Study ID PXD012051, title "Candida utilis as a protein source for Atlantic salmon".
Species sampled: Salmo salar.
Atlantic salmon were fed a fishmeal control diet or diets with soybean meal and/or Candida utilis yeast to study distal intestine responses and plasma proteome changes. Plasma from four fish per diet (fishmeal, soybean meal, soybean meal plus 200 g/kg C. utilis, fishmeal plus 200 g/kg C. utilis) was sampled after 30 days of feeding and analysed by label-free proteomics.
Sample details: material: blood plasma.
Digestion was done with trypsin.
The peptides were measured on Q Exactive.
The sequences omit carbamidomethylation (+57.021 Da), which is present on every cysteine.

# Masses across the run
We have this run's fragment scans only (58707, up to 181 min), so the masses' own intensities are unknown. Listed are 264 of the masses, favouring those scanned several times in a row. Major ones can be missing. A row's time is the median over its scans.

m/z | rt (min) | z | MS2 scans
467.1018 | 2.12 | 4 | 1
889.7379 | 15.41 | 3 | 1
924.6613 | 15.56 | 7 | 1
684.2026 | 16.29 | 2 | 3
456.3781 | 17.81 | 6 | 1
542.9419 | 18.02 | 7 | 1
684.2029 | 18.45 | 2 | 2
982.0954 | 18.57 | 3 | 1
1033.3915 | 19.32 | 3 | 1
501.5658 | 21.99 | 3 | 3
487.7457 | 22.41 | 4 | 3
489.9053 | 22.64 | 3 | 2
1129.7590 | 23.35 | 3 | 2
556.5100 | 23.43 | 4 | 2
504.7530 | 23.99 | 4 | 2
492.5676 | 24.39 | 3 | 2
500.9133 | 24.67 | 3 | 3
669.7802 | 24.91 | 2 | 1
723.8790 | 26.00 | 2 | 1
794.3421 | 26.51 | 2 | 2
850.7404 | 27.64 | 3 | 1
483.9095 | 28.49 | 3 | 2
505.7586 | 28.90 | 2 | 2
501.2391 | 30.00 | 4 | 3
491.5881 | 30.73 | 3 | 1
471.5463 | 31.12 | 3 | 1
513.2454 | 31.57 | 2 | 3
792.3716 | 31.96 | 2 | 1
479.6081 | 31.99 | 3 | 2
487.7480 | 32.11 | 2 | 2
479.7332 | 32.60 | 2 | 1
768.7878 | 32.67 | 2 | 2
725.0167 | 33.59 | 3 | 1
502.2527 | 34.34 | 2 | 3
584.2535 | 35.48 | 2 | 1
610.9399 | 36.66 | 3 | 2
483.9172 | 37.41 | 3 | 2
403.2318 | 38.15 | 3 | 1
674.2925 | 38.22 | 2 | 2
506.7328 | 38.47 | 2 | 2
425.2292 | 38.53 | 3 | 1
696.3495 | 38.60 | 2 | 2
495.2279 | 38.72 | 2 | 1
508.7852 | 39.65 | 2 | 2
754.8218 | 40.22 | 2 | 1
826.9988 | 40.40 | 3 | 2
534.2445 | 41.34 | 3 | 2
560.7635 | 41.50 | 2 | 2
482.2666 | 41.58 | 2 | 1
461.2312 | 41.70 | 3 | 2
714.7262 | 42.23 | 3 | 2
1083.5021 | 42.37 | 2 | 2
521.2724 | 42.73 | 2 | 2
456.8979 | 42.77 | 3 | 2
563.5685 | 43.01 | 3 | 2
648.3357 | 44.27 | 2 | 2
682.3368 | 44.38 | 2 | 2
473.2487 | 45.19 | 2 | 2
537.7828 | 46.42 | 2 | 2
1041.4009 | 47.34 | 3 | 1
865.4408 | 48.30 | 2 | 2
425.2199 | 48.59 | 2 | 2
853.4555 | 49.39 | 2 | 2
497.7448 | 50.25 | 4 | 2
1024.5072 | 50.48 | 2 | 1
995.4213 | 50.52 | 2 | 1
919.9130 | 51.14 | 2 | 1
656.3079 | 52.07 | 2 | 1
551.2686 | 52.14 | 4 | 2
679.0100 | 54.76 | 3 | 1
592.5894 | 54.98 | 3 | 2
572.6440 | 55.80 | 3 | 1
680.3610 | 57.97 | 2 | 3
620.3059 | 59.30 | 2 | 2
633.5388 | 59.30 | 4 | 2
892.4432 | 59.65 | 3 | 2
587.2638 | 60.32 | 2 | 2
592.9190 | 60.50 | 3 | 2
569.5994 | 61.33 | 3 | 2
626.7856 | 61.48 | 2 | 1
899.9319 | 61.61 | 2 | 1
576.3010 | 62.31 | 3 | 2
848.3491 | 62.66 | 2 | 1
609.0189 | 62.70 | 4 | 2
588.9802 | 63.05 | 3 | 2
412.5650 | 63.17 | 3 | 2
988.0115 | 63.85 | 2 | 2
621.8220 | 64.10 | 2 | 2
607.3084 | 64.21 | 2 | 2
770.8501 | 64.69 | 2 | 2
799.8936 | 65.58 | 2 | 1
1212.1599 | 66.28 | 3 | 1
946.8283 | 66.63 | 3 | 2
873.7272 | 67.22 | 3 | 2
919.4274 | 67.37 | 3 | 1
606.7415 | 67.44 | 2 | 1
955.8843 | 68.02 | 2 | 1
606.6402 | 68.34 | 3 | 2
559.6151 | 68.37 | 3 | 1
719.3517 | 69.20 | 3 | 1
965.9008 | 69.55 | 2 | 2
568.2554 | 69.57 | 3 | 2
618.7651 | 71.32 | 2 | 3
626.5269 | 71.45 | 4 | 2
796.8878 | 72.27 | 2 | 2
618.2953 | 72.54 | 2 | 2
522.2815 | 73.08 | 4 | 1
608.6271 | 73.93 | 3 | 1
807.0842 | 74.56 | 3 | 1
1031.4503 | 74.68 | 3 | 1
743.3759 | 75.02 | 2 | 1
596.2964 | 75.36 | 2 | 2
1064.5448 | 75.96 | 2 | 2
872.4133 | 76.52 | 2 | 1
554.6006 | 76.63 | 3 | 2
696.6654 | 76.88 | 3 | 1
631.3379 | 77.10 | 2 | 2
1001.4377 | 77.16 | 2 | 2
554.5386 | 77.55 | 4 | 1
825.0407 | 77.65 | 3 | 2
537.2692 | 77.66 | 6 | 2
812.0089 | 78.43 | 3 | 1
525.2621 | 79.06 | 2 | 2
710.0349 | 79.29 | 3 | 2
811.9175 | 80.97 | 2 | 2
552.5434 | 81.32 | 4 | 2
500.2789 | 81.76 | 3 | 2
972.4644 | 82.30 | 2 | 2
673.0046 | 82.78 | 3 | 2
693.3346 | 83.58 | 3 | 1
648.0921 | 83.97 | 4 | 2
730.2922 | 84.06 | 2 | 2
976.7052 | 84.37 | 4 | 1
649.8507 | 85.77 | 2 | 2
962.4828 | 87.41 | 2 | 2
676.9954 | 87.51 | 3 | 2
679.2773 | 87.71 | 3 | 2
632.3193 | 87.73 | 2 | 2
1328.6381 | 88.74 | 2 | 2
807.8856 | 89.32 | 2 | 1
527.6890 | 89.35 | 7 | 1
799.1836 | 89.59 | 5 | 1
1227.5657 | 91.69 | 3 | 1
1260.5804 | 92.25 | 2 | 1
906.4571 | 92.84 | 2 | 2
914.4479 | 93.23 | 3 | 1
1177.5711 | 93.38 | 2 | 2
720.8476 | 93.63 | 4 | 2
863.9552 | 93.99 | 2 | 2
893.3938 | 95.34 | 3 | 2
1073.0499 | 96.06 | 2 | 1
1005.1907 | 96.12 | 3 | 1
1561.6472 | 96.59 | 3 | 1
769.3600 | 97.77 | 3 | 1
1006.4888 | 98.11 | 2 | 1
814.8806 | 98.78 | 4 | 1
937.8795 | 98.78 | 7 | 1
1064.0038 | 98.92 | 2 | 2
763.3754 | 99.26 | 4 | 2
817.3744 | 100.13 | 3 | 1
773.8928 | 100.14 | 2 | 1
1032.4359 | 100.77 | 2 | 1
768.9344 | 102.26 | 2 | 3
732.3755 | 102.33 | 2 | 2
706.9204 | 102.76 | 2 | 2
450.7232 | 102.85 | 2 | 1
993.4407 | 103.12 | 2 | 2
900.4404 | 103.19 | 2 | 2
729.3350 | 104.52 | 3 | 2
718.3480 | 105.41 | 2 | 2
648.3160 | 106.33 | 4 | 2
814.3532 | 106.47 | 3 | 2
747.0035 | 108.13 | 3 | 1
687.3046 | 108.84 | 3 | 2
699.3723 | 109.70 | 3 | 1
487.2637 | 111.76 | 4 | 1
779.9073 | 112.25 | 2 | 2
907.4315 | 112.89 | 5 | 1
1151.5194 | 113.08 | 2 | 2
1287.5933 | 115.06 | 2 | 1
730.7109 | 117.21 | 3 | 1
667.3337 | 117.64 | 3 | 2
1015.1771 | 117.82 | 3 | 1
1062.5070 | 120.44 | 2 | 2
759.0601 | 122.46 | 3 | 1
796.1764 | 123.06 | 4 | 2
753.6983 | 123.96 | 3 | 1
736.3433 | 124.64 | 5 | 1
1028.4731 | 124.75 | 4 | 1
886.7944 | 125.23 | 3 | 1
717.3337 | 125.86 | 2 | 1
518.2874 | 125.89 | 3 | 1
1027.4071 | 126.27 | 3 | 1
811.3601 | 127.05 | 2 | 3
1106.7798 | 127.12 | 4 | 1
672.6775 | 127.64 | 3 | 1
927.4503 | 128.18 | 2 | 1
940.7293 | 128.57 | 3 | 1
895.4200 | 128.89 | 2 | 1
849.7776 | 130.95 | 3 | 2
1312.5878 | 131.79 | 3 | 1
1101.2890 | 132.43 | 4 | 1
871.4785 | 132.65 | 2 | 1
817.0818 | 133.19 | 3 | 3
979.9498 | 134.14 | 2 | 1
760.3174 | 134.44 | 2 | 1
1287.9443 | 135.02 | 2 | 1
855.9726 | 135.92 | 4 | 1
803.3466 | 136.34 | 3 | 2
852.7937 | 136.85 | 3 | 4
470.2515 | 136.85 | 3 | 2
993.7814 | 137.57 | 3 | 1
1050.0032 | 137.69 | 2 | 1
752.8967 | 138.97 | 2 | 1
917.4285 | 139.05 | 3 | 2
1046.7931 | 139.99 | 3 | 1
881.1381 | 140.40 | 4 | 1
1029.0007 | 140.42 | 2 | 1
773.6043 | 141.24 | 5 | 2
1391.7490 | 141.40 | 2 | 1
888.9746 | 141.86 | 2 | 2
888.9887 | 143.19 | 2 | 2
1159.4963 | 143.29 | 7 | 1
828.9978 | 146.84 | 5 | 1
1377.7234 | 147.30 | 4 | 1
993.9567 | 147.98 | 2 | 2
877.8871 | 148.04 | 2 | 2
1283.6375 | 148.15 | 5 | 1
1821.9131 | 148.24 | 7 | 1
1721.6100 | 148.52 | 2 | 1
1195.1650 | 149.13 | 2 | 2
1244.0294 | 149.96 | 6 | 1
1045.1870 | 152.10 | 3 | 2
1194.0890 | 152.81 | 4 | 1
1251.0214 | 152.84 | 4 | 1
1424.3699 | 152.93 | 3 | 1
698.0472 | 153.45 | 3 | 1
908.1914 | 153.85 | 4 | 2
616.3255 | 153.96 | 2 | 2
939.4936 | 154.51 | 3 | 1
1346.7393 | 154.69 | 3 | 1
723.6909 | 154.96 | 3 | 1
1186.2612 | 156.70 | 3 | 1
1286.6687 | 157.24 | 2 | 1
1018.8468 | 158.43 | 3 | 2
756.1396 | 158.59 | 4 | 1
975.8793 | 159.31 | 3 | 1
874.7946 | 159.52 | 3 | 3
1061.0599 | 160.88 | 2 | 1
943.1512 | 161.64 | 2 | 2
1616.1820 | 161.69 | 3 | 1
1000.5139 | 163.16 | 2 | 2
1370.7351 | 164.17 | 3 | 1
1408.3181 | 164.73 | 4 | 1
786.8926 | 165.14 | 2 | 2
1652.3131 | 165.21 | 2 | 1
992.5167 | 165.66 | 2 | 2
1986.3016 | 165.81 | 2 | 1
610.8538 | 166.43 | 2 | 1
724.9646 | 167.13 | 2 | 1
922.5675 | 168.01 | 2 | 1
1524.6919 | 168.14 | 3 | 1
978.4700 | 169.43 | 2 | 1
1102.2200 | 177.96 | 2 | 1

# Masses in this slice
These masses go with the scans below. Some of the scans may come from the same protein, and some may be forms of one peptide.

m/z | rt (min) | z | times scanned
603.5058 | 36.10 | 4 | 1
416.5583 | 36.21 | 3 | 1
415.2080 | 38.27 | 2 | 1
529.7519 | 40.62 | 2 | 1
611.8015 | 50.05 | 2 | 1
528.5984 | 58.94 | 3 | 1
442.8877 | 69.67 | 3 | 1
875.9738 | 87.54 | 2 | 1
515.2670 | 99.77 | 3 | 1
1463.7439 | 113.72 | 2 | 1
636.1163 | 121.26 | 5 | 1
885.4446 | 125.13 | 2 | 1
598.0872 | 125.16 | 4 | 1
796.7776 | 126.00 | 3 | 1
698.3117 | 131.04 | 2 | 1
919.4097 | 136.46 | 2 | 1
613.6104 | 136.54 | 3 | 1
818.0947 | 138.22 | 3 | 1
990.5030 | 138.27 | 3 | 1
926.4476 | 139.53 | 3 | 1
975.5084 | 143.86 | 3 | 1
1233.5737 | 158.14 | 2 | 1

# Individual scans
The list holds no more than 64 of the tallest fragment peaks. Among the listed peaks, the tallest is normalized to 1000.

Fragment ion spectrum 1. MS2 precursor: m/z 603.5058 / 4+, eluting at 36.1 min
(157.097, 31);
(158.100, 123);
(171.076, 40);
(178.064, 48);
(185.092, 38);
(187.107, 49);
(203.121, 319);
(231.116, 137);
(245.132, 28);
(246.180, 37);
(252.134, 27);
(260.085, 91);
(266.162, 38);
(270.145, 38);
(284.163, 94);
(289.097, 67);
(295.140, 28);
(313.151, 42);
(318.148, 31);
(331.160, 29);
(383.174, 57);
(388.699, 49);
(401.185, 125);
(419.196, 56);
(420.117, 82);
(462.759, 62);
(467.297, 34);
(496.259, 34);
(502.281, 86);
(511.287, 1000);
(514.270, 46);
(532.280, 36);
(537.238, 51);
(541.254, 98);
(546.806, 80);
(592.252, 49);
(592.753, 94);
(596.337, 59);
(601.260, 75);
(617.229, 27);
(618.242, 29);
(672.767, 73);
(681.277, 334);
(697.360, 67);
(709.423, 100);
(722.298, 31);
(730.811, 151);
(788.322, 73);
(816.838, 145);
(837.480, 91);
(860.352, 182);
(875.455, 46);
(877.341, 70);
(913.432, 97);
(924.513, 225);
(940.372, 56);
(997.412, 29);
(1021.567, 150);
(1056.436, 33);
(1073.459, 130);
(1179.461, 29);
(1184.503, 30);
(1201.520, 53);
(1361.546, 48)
Peak annotations:
541.25,y4
697.36,y5
913.43,y7
1073.46,y8
537.24,y8^2
1201.52,y9
601.26,y9^2
1361.55,y10
681.28,y10^2
730.81,y11^2
788.32,y12^2
816.84,y13^2
860.35,y14^2
940.37,y15^2
231.12,b2
318.15,b3
419.20,b4
532.28,b5
266.16,y2-H2O
1056.44,y8-NH3
592.25,y9-H2O^2
592.75,y9-NH3^2
672.77,y10-NH3^2
722.30,y11-NH3^2
514.27,b5-H2O
203.12,a2
187.11,int. VS
260.09,int. SGD
289.10,int. CQ
420.12,int. CSGD
Peptide candidates:
#1 MVSTLCSGDVCQCSERPCHK, 99%

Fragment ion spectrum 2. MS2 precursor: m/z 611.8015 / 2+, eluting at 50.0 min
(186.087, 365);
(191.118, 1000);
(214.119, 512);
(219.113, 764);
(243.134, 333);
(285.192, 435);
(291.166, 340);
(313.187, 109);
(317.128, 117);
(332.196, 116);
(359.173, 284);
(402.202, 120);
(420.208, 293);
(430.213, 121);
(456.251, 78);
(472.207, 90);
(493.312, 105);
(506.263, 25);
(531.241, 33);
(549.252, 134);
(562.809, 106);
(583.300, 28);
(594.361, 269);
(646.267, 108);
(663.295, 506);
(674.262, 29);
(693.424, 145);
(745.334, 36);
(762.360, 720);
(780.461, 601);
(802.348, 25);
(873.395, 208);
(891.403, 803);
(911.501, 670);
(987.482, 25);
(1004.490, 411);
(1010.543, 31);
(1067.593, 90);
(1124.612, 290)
Peak annotations:
291.17,y3
420.21,y4
549.25,y5
663.30,y6
762.36,y7
891.40,y8
1004.49,y9
219.11,b2
332.20,b3
402.20,y4-H2O
531.24,y5-H2O
646.27,y6-NH3
745.33,y7-NH3
873.40,y8-H2O
191.12,a2
214.12,int. VN
243.13,int. IE
Peptide candidates:
#1 AFIEVNEEGSK, 99%

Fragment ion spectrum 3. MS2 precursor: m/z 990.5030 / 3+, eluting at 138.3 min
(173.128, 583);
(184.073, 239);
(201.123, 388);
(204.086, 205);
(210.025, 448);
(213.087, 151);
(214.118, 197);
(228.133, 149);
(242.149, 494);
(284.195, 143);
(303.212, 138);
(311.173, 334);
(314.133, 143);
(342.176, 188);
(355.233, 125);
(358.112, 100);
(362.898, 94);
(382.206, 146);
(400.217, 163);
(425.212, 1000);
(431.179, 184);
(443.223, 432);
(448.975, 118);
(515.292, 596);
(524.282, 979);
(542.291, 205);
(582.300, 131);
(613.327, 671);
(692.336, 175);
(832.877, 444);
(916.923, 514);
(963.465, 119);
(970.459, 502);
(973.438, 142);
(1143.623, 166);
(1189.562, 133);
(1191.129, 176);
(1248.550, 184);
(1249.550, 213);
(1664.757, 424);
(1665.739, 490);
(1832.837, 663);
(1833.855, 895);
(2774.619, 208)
Peak annotations:
303.21,y2
515.29,y4
970.46,y7
1248.55,y9
1664.76,y13
832.88,y13^2
1832.84,y15
916.92,y15^2
214.12,b2
342.18,b3
443.22,b4
542.29,b5
613.33,b6
425.21,b4-H2O
524.28,b5-H2O
173.13,int. TV-CO
201.12,int. TV
213.09,int. PD
228.13,int. VQ
242.15,int. LQ
284.20,int. VAI
355.23,int. LLQ
400.22,int. QTVA
1249.55,y9 M+1
1833.86,y15 M+1
Peptide candidates:
#1 [Carbamyl]-AVQTVAIGLLQPAPATFYDYYEPDRK, 40%

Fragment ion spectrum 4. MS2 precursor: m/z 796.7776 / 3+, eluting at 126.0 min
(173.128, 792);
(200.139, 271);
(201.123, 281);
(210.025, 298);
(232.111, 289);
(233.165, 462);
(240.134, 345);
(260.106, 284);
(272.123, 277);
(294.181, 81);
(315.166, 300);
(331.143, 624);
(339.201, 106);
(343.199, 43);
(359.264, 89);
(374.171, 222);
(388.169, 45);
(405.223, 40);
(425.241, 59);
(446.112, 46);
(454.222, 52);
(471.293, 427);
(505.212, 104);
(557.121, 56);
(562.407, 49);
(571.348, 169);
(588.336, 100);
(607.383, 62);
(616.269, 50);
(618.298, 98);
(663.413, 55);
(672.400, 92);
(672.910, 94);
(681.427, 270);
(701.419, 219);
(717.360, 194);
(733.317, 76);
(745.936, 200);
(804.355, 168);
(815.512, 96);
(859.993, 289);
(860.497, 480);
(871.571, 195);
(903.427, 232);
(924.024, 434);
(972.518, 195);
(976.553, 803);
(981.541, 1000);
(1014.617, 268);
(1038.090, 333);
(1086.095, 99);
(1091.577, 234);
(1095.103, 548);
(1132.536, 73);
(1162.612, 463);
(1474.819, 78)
Peak annotations:
871.57,y7
672.40,y11^2
745.94,y12^2
859.99,y14^2
924.02,y15^2
201.12,b2
315.17,b3
972.52,y16-NH3^2
1086.10,y18-NH3^2
173.13,a2
471.29,int. PFLL
860.50,y14^2 M+1
Peptide candidates:
#1 SINLNQEVFMANRPFLLLIR, 90%

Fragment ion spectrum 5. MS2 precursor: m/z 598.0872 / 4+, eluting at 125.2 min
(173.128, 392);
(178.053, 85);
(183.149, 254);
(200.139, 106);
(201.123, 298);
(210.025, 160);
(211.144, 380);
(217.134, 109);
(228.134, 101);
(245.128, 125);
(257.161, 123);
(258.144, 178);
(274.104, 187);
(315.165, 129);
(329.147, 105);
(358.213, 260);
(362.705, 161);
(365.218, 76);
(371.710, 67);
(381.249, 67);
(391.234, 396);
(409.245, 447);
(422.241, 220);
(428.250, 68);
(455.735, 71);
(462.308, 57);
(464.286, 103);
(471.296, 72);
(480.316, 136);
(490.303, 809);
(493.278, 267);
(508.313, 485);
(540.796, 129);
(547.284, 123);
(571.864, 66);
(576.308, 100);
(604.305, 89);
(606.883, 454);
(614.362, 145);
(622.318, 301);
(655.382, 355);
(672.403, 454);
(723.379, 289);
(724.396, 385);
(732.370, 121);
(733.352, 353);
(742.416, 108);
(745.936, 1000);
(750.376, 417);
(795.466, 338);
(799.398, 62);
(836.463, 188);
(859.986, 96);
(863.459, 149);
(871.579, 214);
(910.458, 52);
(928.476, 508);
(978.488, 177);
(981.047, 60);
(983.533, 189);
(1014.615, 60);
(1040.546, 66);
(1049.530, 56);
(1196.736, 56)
Peak annotations:
871.58,y7
381.25,y9^3
606.88,y10^2
672.40,y11^2
745.94,y12^2
795.47,y13^2
859.99,y14^2
981.05,y16^2
201.12,b2
315.17,b3
428.25,b4
799.40,b7
750.38,b13-H2O^2
173.13,a2
358.21,int. PFL
471.30,int. PFLL
Peptide candidates:
#1 SINLNQEVFMANRPFLLLIR with an M+1 precursor, 99%

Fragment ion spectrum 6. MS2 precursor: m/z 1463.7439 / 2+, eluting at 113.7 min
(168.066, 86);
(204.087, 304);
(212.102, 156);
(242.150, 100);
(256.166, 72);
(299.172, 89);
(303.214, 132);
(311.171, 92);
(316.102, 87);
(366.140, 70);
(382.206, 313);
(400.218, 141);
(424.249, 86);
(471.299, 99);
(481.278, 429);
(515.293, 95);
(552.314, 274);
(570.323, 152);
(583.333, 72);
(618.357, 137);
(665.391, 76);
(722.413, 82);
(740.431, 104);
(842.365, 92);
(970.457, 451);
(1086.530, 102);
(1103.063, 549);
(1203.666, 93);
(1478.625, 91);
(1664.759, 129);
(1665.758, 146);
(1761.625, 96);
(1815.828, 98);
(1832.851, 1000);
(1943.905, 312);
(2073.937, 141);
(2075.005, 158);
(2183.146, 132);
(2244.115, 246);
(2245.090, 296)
Peak annotations:
303.21,y2
515.29,y4
970.46,y7
1664.76,y13
1832.85,y15
2244.12,y19
299.17,b3
400.22,b4
570.32,b6
740.43,b8
1815.83,y15-NH3
382.21,b4-H2O
481.28,b5-H2O
552.31,b6-H2O
722.41,b8-H2O
242.15,int. LQ
1665.76,y13 M+1
Peptide candidates:
#1 AVQTVAIGLLQPAPATFYDYYEPDRK, 90%

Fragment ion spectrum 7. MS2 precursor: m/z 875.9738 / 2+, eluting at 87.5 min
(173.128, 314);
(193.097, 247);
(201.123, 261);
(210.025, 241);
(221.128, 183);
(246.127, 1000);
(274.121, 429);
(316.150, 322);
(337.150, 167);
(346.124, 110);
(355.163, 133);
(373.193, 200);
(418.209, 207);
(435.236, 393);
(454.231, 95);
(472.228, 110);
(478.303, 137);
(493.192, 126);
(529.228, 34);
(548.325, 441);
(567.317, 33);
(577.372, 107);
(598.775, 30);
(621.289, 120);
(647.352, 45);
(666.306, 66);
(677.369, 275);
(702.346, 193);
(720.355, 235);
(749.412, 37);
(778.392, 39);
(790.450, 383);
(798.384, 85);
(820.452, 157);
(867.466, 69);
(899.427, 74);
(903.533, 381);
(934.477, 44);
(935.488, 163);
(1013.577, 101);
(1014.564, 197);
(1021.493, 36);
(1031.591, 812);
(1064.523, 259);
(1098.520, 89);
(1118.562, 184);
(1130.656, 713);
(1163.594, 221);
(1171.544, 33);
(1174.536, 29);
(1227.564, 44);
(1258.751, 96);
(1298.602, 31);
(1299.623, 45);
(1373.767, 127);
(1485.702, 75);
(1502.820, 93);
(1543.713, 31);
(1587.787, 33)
Peak annotations:
435.24,y3
548.33,y4
677.37,y5
790.45,y6
903.53,y7
1031.59,y8
1130.66,y9
1258.75,y10
1373.77,y11
1502.82,y12
493.19,b4
621.29,b5
720.36,b6
418.21,y3-NH3
1013.58,y8-H2O
1014.56,y8-NH3
702.35,b6-H2O
221.13,a2
867.47,precursor-NH3^2
346.12,int. TED
Peptide candidates:
#1 FTEDKVQLLELPYR, 99%

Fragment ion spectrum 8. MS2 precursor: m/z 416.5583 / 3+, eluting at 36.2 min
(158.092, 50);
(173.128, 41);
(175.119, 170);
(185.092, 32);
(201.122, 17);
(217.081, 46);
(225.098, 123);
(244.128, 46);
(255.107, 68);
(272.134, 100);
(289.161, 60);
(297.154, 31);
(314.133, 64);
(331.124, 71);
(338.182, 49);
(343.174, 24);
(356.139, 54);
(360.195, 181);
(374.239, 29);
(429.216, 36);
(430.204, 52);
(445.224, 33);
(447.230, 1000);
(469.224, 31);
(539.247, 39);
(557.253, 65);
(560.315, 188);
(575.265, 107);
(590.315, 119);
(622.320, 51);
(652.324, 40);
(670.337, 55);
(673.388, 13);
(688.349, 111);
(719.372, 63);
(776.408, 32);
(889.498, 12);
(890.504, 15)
Peak annotations:
175.12,y1
289.16,y2
360.20,y3
447.23,y4
560.32,y5
673.39,y6
244.13,b2
575.27,b5
688.35,b6
158.09,y1-NH3
272.13,y2-NH3
343.17,y3-NH3
429.22,y4-H2O
430.20,y4-NH3
557.25,b5-H2O
670.34,b6-H2O
173.13,int. IS-CO
201.12,int. IS
445.22,int. TTEL
Peptide candidates:
#1 DKTTELISANR, 99%

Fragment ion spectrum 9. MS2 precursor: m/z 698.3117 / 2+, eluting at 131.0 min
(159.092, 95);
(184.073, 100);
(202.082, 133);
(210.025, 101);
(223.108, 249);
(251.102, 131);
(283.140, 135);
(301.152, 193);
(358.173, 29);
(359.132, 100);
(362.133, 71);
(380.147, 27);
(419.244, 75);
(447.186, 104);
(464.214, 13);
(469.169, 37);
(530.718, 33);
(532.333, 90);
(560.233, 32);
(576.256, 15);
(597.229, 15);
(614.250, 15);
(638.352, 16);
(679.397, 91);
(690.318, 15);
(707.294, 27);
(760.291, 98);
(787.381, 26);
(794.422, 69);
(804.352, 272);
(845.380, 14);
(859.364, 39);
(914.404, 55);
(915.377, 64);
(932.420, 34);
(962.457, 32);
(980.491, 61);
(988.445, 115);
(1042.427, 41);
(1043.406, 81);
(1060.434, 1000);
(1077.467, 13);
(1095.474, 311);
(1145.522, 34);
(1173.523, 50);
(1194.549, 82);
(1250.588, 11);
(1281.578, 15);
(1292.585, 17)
Peak annotations:
223.11,y2
560.23,y5
707.29,y6
804.35,y7
932.42,y8
1095.47,y9
1194.55,y10
1281.58,y11
202.08,b2
301.15,b3
464.21,b4
1060.43,b9
1173.52,b10
914.40,y8-H2O
915.38,y8-NH3
1077.47,y9-H2O
184.07,b2-H2O
283.14,b3-H2O
447.19,b4-NH3
1042.43,b9-H2O
1043.41,b9-NH3
1145.52,a10
251.10,int. D[Cation:Na]I
469.17,int. PFSD[Cation:Na]
Peptide candidates:
#1 NSVYQPFSDIFG with a sodium ion in place of a proton (+21.982 Da) (unlocalised), 90%

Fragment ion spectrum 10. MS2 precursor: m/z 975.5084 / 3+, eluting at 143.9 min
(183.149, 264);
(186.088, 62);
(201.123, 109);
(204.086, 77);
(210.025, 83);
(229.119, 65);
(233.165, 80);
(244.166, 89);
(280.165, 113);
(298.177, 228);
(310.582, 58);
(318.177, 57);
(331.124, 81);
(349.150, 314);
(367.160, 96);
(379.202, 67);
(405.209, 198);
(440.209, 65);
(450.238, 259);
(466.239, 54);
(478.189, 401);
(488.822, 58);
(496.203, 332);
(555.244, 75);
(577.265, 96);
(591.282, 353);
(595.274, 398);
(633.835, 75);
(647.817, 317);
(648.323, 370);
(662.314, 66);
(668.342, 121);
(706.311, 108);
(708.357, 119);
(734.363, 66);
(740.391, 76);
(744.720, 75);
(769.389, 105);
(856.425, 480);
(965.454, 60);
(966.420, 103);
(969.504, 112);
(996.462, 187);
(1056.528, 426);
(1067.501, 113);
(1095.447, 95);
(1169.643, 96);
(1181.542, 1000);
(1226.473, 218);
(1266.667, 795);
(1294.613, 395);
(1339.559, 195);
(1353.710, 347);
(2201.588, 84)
Peak annotations:
379.20,y3
450.24,y4
668.34,y6
769.39,y7
856.43,y8
969.50,y9
1056.53,y10
1169.64,y11
1266.67,y12
633.84,y12^2
1353.71,y13
440.21,b4-NH3
555.24,b5-NH3
996.46,b9-NH3
1067.50,b10-NH3
1181.54,b11-NH3
591.28,b11-NH3^2
1294.61,b12-NH3
647.82,b12-NH3^2
201.12,int. LS
280.17,int. LSP-H2O
298.18,int. LSP
331.12,int. SQD
648.32,b12-NH3^2 M+1
Peptide candidates:
#1 QLSQDKPSEANIFLSPISISTAFAMTK, 90%
Probably mixed in: QGPTEVLMEMEDWSGNK, charge 2, m/z 975.93; its peaks: b2 186.09, y3 318.18, y4 405.21, y6 706.31, y10 1226.47, y11 1339.56

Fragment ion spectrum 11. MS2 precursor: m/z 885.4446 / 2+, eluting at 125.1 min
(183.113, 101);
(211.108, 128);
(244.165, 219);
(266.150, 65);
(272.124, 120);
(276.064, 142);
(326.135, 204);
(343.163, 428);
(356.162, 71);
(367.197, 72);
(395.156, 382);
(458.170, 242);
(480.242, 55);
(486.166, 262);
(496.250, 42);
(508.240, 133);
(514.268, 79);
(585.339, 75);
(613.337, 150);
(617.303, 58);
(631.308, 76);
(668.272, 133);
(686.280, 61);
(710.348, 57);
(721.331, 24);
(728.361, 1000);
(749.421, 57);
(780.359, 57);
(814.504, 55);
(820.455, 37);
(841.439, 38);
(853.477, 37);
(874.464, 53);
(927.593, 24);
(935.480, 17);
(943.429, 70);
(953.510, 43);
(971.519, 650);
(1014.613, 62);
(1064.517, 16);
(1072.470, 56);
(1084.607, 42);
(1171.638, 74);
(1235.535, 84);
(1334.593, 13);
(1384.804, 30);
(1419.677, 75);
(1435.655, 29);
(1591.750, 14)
Peak annotations:
244.17,y2
874.46,y8
971.52,y9
1084.61,y10
1171.64,y11
211.11,b2
326.14,b3
486.17,b4
686.28,b6
1064.52,b10
953.51,y9-H2O
668.27,b6-H2O
183.11,a2
458.17,a4
266.15,int. PPA
367.20,int. PPAT
514.27,int. PPATF
613.34,int. PPATFV
631.31,int. PATFVD
Peptide candidates:
#1 [Gln->pyro-Glu]-QVDCLSLPPATFVDPK, 99%

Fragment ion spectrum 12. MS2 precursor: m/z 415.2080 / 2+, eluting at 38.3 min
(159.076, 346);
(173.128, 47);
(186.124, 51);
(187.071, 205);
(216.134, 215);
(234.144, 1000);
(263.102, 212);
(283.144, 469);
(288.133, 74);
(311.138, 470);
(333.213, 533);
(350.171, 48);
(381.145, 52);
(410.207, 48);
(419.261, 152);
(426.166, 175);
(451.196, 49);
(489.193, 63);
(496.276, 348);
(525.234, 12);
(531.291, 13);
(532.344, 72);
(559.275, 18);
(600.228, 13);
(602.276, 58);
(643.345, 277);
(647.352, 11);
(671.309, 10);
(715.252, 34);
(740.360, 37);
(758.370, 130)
Peak annotations:
234.14,y2
333.21,y3
496.28,y4
643.35,y5
758.37,y6
187.07,b2
216.13,y2-H2O
740.36,y6-H2O
159.08,a2
263.10,int. DF
283.14,int. FY-CO
311.14,int. FY
350.17,int. YVS
410.21,int. FYV
426.17,int. DFY
525.23,int. DFYV
Peptide candidates:
#1 ADFYVSK, 99%

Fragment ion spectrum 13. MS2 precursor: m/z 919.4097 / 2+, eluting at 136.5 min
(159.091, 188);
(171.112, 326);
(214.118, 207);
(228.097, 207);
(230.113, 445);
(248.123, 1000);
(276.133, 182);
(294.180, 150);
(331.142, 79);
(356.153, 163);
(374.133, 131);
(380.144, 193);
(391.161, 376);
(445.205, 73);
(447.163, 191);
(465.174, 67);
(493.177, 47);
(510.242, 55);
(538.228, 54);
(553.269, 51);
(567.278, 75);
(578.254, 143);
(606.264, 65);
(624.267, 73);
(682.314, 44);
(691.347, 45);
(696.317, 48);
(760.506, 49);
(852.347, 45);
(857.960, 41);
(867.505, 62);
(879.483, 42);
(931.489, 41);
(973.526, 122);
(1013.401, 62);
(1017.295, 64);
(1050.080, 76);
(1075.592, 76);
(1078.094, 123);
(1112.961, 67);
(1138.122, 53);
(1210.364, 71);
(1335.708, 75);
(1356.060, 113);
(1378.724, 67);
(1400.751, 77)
Peak annotations:
248.12,y2
465.17,y4
578.25,y5
691.35,y6
276.13,b2
391.16,b3
538.23,b4
230.11,y2-H2O
447.16,y4-H2O
374.13,b3-NH3
171.11,int. IG
331.14,int. IGC
380.14,int. SEY
Peptide candidates:
#1 FQDFVSEYMLIGCTQ, 99%

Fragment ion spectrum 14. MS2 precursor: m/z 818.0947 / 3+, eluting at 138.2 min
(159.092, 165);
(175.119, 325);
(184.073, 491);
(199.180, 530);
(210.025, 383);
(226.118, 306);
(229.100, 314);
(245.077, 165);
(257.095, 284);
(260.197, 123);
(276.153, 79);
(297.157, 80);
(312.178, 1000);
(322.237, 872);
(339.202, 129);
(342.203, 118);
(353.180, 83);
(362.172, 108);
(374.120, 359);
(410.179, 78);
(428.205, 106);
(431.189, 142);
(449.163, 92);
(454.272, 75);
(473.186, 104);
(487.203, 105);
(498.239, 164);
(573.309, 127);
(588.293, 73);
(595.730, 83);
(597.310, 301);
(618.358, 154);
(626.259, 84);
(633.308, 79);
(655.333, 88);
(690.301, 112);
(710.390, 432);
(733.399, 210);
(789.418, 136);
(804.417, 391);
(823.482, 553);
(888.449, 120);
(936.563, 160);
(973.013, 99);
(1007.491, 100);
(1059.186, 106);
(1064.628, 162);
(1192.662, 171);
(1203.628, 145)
Peak annotations:
175.12,y1
312.18,y2
498.24,y4
597.31,y5
710.39,y6
823.48,y7
936.56,y8
1064.63,y9
1192.66,y10
342.20,b3
410.18,y3-NH3
199.18,a2
374.12,int. DEE
449.16,int. FEGD
473.19,int. DEEV
487.20,int. LDEE
Peptide candidates:
#1 ILDEEVFEGDIQQLLIVADHR, 99%

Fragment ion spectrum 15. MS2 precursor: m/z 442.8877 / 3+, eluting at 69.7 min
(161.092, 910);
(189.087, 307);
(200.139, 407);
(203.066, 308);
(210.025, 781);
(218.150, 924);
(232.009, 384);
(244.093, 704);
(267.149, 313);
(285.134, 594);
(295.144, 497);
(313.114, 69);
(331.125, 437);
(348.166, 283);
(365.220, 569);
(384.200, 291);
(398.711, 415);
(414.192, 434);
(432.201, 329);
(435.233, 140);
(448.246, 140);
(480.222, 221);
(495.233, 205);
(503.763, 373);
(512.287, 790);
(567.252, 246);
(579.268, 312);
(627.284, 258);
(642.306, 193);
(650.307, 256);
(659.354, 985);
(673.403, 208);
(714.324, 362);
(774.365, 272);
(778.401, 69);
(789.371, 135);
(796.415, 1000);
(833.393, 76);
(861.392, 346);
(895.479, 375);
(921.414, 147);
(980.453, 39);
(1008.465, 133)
Peak annotations:
218.15,y2
365.22,y3
512.29,y4
659.35,y5
796.42,y6
398.71,y6^2
895.48,y7
448.25,y7^2
189.09,b2
200.14,y2-H2O
503.76,y8-NH3^2
161.09,a2
203.07,int. SD
244.09,int. DQ
267.15,int. FF-CO
285.13,int. HF
295.14,int. FF
313.11,int. SDQ-H2O
331.13,int. SDQ
384.20,int. VHF
432.20,int. HFF
480.22,int. DQVH
579.27,int. HFFF
Peptide candidates:
#1 TSDQVHFFFAK, 99%

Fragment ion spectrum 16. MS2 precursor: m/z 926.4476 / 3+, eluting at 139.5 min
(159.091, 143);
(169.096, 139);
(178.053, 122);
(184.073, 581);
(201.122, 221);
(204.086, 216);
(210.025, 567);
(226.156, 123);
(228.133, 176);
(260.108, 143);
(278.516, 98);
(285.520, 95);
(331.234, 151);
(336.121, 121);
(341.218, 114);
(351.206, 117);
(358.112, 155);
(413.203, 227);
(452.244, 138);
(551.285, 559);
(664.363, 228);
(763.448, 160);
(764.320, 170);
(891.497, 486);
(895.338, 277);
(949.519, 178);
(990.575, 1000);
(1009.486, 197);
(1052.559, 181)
Peak annotations:
551.29,y5
664.36,y6
763.45,y7
891.50,y8
990.58,y9
895.34,b7
764.32,b13^2
201.12,int. TV
228.13,int. VQ
336.12,int. DYG
341.22,int. IVQ
413.20,int. PTVD
Peptide candidates:
#1 FEHACYSPTVDYGFIVQVISMSVK, 90%

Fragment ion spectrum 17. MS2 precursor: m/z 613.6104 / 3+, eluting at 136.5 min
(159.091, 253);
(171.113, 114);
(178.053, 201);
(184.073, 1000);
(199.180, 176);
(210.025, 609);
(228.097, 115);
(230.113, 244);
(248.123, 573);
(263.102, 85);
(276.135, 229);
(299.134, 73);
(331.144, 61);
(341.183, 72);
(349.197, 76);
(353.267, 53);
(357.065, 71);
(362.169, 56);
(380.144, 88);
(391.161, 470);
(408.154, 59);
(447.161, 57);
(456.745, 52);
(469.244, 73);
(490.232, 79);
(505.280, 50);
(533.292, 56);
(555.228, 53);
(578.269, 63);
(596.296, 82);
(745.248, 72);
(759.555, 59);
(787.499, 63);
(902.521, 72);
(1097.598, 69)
Peak annotations:
248.12,y2
408.15,y3
578.27,y5
276.14,b2
391.16,b3
230.11,y2-H2O
447.16,y4-H2O
331.14,int. IGC
362.17,int. DFV
380.14,int. SEY
490.23,int. QDFV
Peptide candidates:
#1 FQDFVSEYMLIGCTQ with an M+1 precursor, 85%

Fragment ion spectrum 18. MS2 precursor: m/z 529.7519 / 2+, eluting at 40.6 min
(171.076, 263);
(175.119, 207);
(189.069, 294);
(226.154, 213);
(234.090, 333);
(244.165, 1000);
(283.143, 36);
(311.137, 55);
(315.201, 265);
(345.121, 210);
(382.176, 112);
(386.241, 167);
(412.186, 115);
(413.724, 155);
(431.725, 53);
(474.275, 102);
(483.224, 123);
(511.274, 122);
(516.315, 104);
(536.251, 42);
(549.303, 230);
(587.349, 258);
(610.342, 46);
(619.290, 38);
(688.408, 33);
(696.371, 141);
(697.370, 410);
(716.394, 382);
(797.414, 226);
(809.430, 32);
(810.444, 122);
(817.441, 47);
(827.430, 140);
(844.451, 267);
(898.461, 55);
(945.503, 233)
Peak annotations:
244.17,y2
315.20,y3
386.24,y4
549.30,y5
696.37,y6
797.41,y7
898.46,y8
226.15,y2-H2O
345.12,b3-H2O
234.09,a2
382.18,int. FYA
412.19,int. TFY
483.22,int. TFYA
Peptide candidates:
#1 CTTFYAAPK, 99%
Probably mixed in: ITQEAEVLR, charge 2, m/z 529.80; its peaks: y1 175.12, y4 516.32, y5 587.35, y6 716.39, y7 844.45, y8 945.50

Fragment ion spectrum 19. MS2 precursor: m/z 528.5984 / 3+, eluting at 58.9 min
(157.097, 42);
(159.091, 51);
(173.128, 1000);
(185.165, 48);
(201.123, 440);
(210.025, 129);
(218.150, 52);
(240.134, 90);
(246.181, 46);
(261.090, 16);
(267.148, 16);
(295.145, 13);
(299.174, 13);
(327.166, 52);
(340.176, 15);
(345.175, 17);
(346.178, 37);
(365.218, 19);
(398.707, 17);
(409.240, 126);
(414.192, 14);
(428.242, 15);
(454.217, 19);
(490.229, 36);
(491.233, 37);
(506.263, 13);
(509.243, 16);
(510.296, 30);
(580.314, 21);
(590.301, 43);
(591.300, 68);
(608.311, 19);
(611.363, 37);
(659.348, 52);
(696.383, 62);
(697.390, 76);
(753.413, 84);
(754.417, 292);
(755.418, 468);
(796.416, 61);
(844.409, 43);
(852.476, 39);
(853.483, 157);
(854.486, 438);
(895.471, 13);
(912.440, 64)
Relative to scan 15, the neutral mass is about 257.13 Da heavier. Recurring here: scan 15's y2, y3, y5, y6, y6^2 and y7.
Peak annotations:
218.15,y2
365.22,y3
659.35,y5
796.42,y6
398.71,y6^2
895.47,y7
201.12,y2-NH3
240.13,b2-H2O
454.22,b8-H2O^2
Peptide candidates:
#1 EKTSDQVHFFFAK, 65%

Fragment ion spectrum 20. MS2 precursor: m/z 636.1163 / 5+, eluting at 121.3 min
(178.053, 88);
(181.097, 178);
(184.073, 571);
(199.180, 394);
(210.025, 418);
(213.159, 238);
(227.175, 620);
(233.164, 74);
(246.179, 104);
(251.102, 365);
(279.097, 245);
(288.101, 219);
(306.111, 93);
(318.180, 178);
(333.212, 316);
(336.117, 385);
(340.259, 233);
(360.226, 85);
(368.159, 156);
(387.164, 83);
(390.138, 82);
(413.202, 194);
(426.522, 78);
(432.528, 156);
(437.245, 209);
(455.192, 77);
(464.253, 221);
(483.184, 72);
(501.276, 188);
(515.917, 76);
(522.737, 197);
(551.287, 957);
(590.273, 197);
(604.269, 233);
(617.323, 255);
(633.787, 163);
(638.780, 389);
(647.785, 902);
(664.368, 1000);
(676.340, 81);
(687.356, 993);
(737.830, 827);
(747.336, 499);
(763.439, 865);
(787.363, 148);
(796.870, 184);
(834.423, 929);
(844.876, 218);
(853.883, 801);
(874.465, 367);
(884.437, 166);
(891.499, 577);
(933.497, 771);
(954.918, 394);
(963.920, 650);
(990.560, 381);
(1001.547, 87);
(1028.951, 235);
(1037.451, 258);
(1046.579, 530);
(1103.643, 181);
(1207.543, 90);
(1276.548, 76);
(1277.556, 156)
Compared with scan 16, this peptide measures about 399.22 Da heavier. Recurring here: scan 16's y5, y6, y7, y8 and y9. Shifted by that mass, divided by the ion's charge: that scan's b13^2 to 963.92 (b16^2 here).
Peak annotations:
246.18,y2
333.21,y3
464.25,y4
551.29,y5
664.37,y6
763.44,y7
891.50,y8
990.56,y9
1103.64,y10
834.42,y22^3
676.34,b5
884.44,b7
522.74,b8^2
1207.54,b9
604.27,b9^2
647.79,b10^2
853.88,b14^2
963.92,b16^2
1037.45,b17^2
874.47,y8-NH3
437.25,y8-H2O^2
933.50,y17-NH3^2
1276.55,b10-H2O
638.78,b10-H2O^2
737.83,b12-H2O^2
787.36,b13-H2O^2
844.88,b14-H2O^2
954.92,b16-H2O^2
1028.95,b17-NH3^2
213.16,int. IV
251.10,int. YS
279.10,int. DY
288.10,int. SMS-H2O
306.11,int. SMS
318.18,int. GFI
336.12,int. DYG
360.23,int. FIV
368.16,int. YGF
413.20,int. PTVD
483.18,int. DYGF
Peptide candidates:
#1 KDRFEHACYSPTVDYGFIVQVISMSVK, 99%

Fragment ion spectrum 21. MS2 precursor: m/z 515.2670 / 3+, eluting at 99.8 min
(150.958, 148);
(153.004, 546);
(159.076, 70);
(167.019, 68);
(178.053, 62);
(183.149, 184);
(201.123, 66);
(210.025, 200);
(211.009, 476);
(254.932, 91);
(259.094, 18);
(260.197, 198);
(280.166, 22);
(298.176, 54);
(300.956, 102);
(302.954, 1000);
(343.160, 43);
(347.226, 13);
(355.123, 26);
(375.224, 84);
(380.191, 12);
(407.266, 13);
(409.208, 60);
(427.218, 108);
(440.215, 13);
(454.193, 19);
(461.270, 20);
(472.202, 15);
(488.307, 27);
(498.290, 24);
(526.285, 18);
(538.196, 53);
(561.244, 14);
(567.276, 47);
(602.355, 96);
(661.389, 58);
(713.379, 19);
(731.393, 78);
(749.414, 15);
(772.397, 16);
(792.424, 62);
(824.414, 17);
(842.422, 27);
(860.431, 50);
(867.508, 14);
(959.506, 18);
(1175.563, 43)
Peak annotations:
260.20,y2
375.22,y3
488.31,y4
602.36,y5
731.39,y6
860.43,y7
959.51,y8
159.08,b2
713.38,y6-H2O
842.42,y7-H2O
567.28,b6-H2O
772.40,precursor^2
Peptide candidates:
#1 GTPLSEVEENLDLK, 99%

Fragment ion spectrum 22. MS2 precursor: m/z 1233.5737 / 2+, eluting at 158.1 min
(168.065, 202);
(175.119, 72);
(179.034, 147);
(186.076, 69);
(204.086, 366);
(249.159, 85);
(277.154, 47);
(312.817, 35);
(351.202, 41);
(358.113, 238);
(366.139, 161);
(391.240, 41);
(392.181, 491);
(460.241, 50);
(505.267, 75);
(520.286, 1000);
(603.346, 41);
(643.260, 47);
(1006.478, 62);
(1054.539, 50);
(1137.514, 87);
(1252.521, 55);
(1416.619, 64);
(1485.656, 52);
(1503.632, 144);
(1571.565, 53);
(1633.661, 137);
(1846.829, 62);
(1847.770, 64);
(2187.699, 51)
Peak annotations:
175.12,y1
520.29,y4
1006.48,y9
1137.51,y10
1633.66,y14
277.15,b2
392.18,b3
505.27,b4
249.16,a2
Peptide candidates:
#1 YLDLINVMSYDMGGAWDPFTR with an M+2 precursor, 80%
#2 YLDLIN[Deamidated]VMSYDMGGAWDPFTR with an M+1 precursor, 10%
Either deamidation, or the instrument picked a heavier isotope.

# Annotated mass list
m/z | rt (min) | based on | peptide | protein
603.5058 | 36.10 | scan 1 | MVSTLCSGDVCQCSERPCHK | Complement C4 (A0ABM3EVL7)
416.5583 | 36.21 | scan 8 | DKTTELISANR | Antithrombin-III (A0A1S3T4H3)
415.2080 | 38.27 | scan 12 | ADFYVSK | Antithrombin-III (A0A1S3T4H3)
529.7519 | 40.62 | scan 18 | CTTFYAAPK | Complement C4 (A0ABM3EVL7)
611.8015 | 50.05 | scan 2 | AFIEVNEEGSK | Antithrombin-III (A0A1S3T4H3)
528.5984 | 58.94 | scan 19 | EKTSDQVHFFFAK (uncertain) | Antithrombin-III (A0A1S3T4H3), if the peptide is right
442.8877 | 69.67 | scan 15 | TSDQVHFFFAK | Antithrombin-III (A0A1S3T4H3)
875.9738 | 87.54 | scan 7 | FTEDKVQLLELPYR | Antithrombin-III (A0A1S3T4H3)
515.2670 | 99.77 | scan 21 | GTPLSEVEENLDLK | Antithrombin-III (A0A1S3T4H3)
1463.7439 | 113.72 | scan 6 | AVQTVAIGLLQPAPATFYDYYEPDRK | Complement C4 (A0ABM3EVL7)
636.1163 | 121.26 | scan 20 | KDRFEHACYSPTVDYGFIVQVISMSVK | Complement C4 (A0ABM3EVL7)
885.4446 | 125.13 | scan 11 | [Gln->pyro-Glu]-QVDCLSLPPATFVDPK | Uncharacterized protein LOC106573538 (A0A1S3MLN9)
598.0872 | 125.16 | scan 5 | SINLNQEVFMANRPFLLLIR with an M+1 precursor | Antithrombin-III (A0A1S3T4H3)
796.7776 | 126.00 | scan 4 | SINLNQEVFMANRPFLLLIR | Antithrombin-III (A0A1S3T4H3)
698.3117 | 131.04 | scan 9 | NSVYQPFSDIFG, carrying a sodium ion in place of a proton (+21.982 Da) at an undetermined site | Uncharacterized protein LOC106573538 (A0A1S3MLN9)
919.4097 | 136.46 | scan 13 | FQDFVSEYMLIGCTQ | Complement C4 (A0ABM3EVL7)
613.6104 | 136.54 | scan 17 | FQDFVSEYMLIGCTQ with an M+1 precursor | Complement C4 (A0ABM3EVL7)
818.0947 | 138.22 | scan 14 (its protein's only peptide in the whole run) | ILDEEVFEGDIQQLLIVADHR | Collagen alpha-1(XI) chain isoform X1 (A0A1S3LVE9) (rests on one peptide)
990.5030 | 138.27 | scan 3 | [Carbamyl]-AVQTVAIGLLQPAPATFYDYYEPDRK (only a guess) | Complement C4 (A0ABM3EVL7), if the peptide is right
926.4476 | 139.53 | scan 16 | FEHACYSPTVDYGFIVQVISMSVK | Complement C4 (A0ABM3EVL7)
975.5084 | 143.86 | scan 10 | QLSQDKPSEANIFLSPISISTAFAMTK | Antithrombin-III (A0A1S3T4H3)
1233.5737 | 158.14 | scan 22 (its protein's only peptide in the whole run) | YLDLINVMSYDMGGAWDPFTR with an M+2 precursor (uncertain) | chitinase (A0A1S3LLT2) (rests on one peptide)

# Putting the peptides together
- Scans 1, 6, 13, 16, 17, 18 and 20: 6 peptides of Complement C4 (LOC106573398, A0ABM3EVL7). These scans cover residues 1521-1555, 1559-1578, 1591-1617 and 1710-1724 of its 1724 residues. Scan 3 may belong here too.
- Scans 2, 4, 5, 7, 8, 10, 12, 15 and 21: 8 peptides of Antithrombin-III (LOC106613587, A0A1S3T4H3). These scans cover residues 84-110, 134-144, 154-164, 256-262, 282-295, 309-322, 391-401 and 414-433 of its 452 residues. Scan 19 may belong here too.
- Scans 9 and 11: 2 peptides of Uncharacterized protein LOC106573538 (LOC106573538, A0A1S3MLN9). These scans cover residues 174-189 and 231-242 of its 242 residues.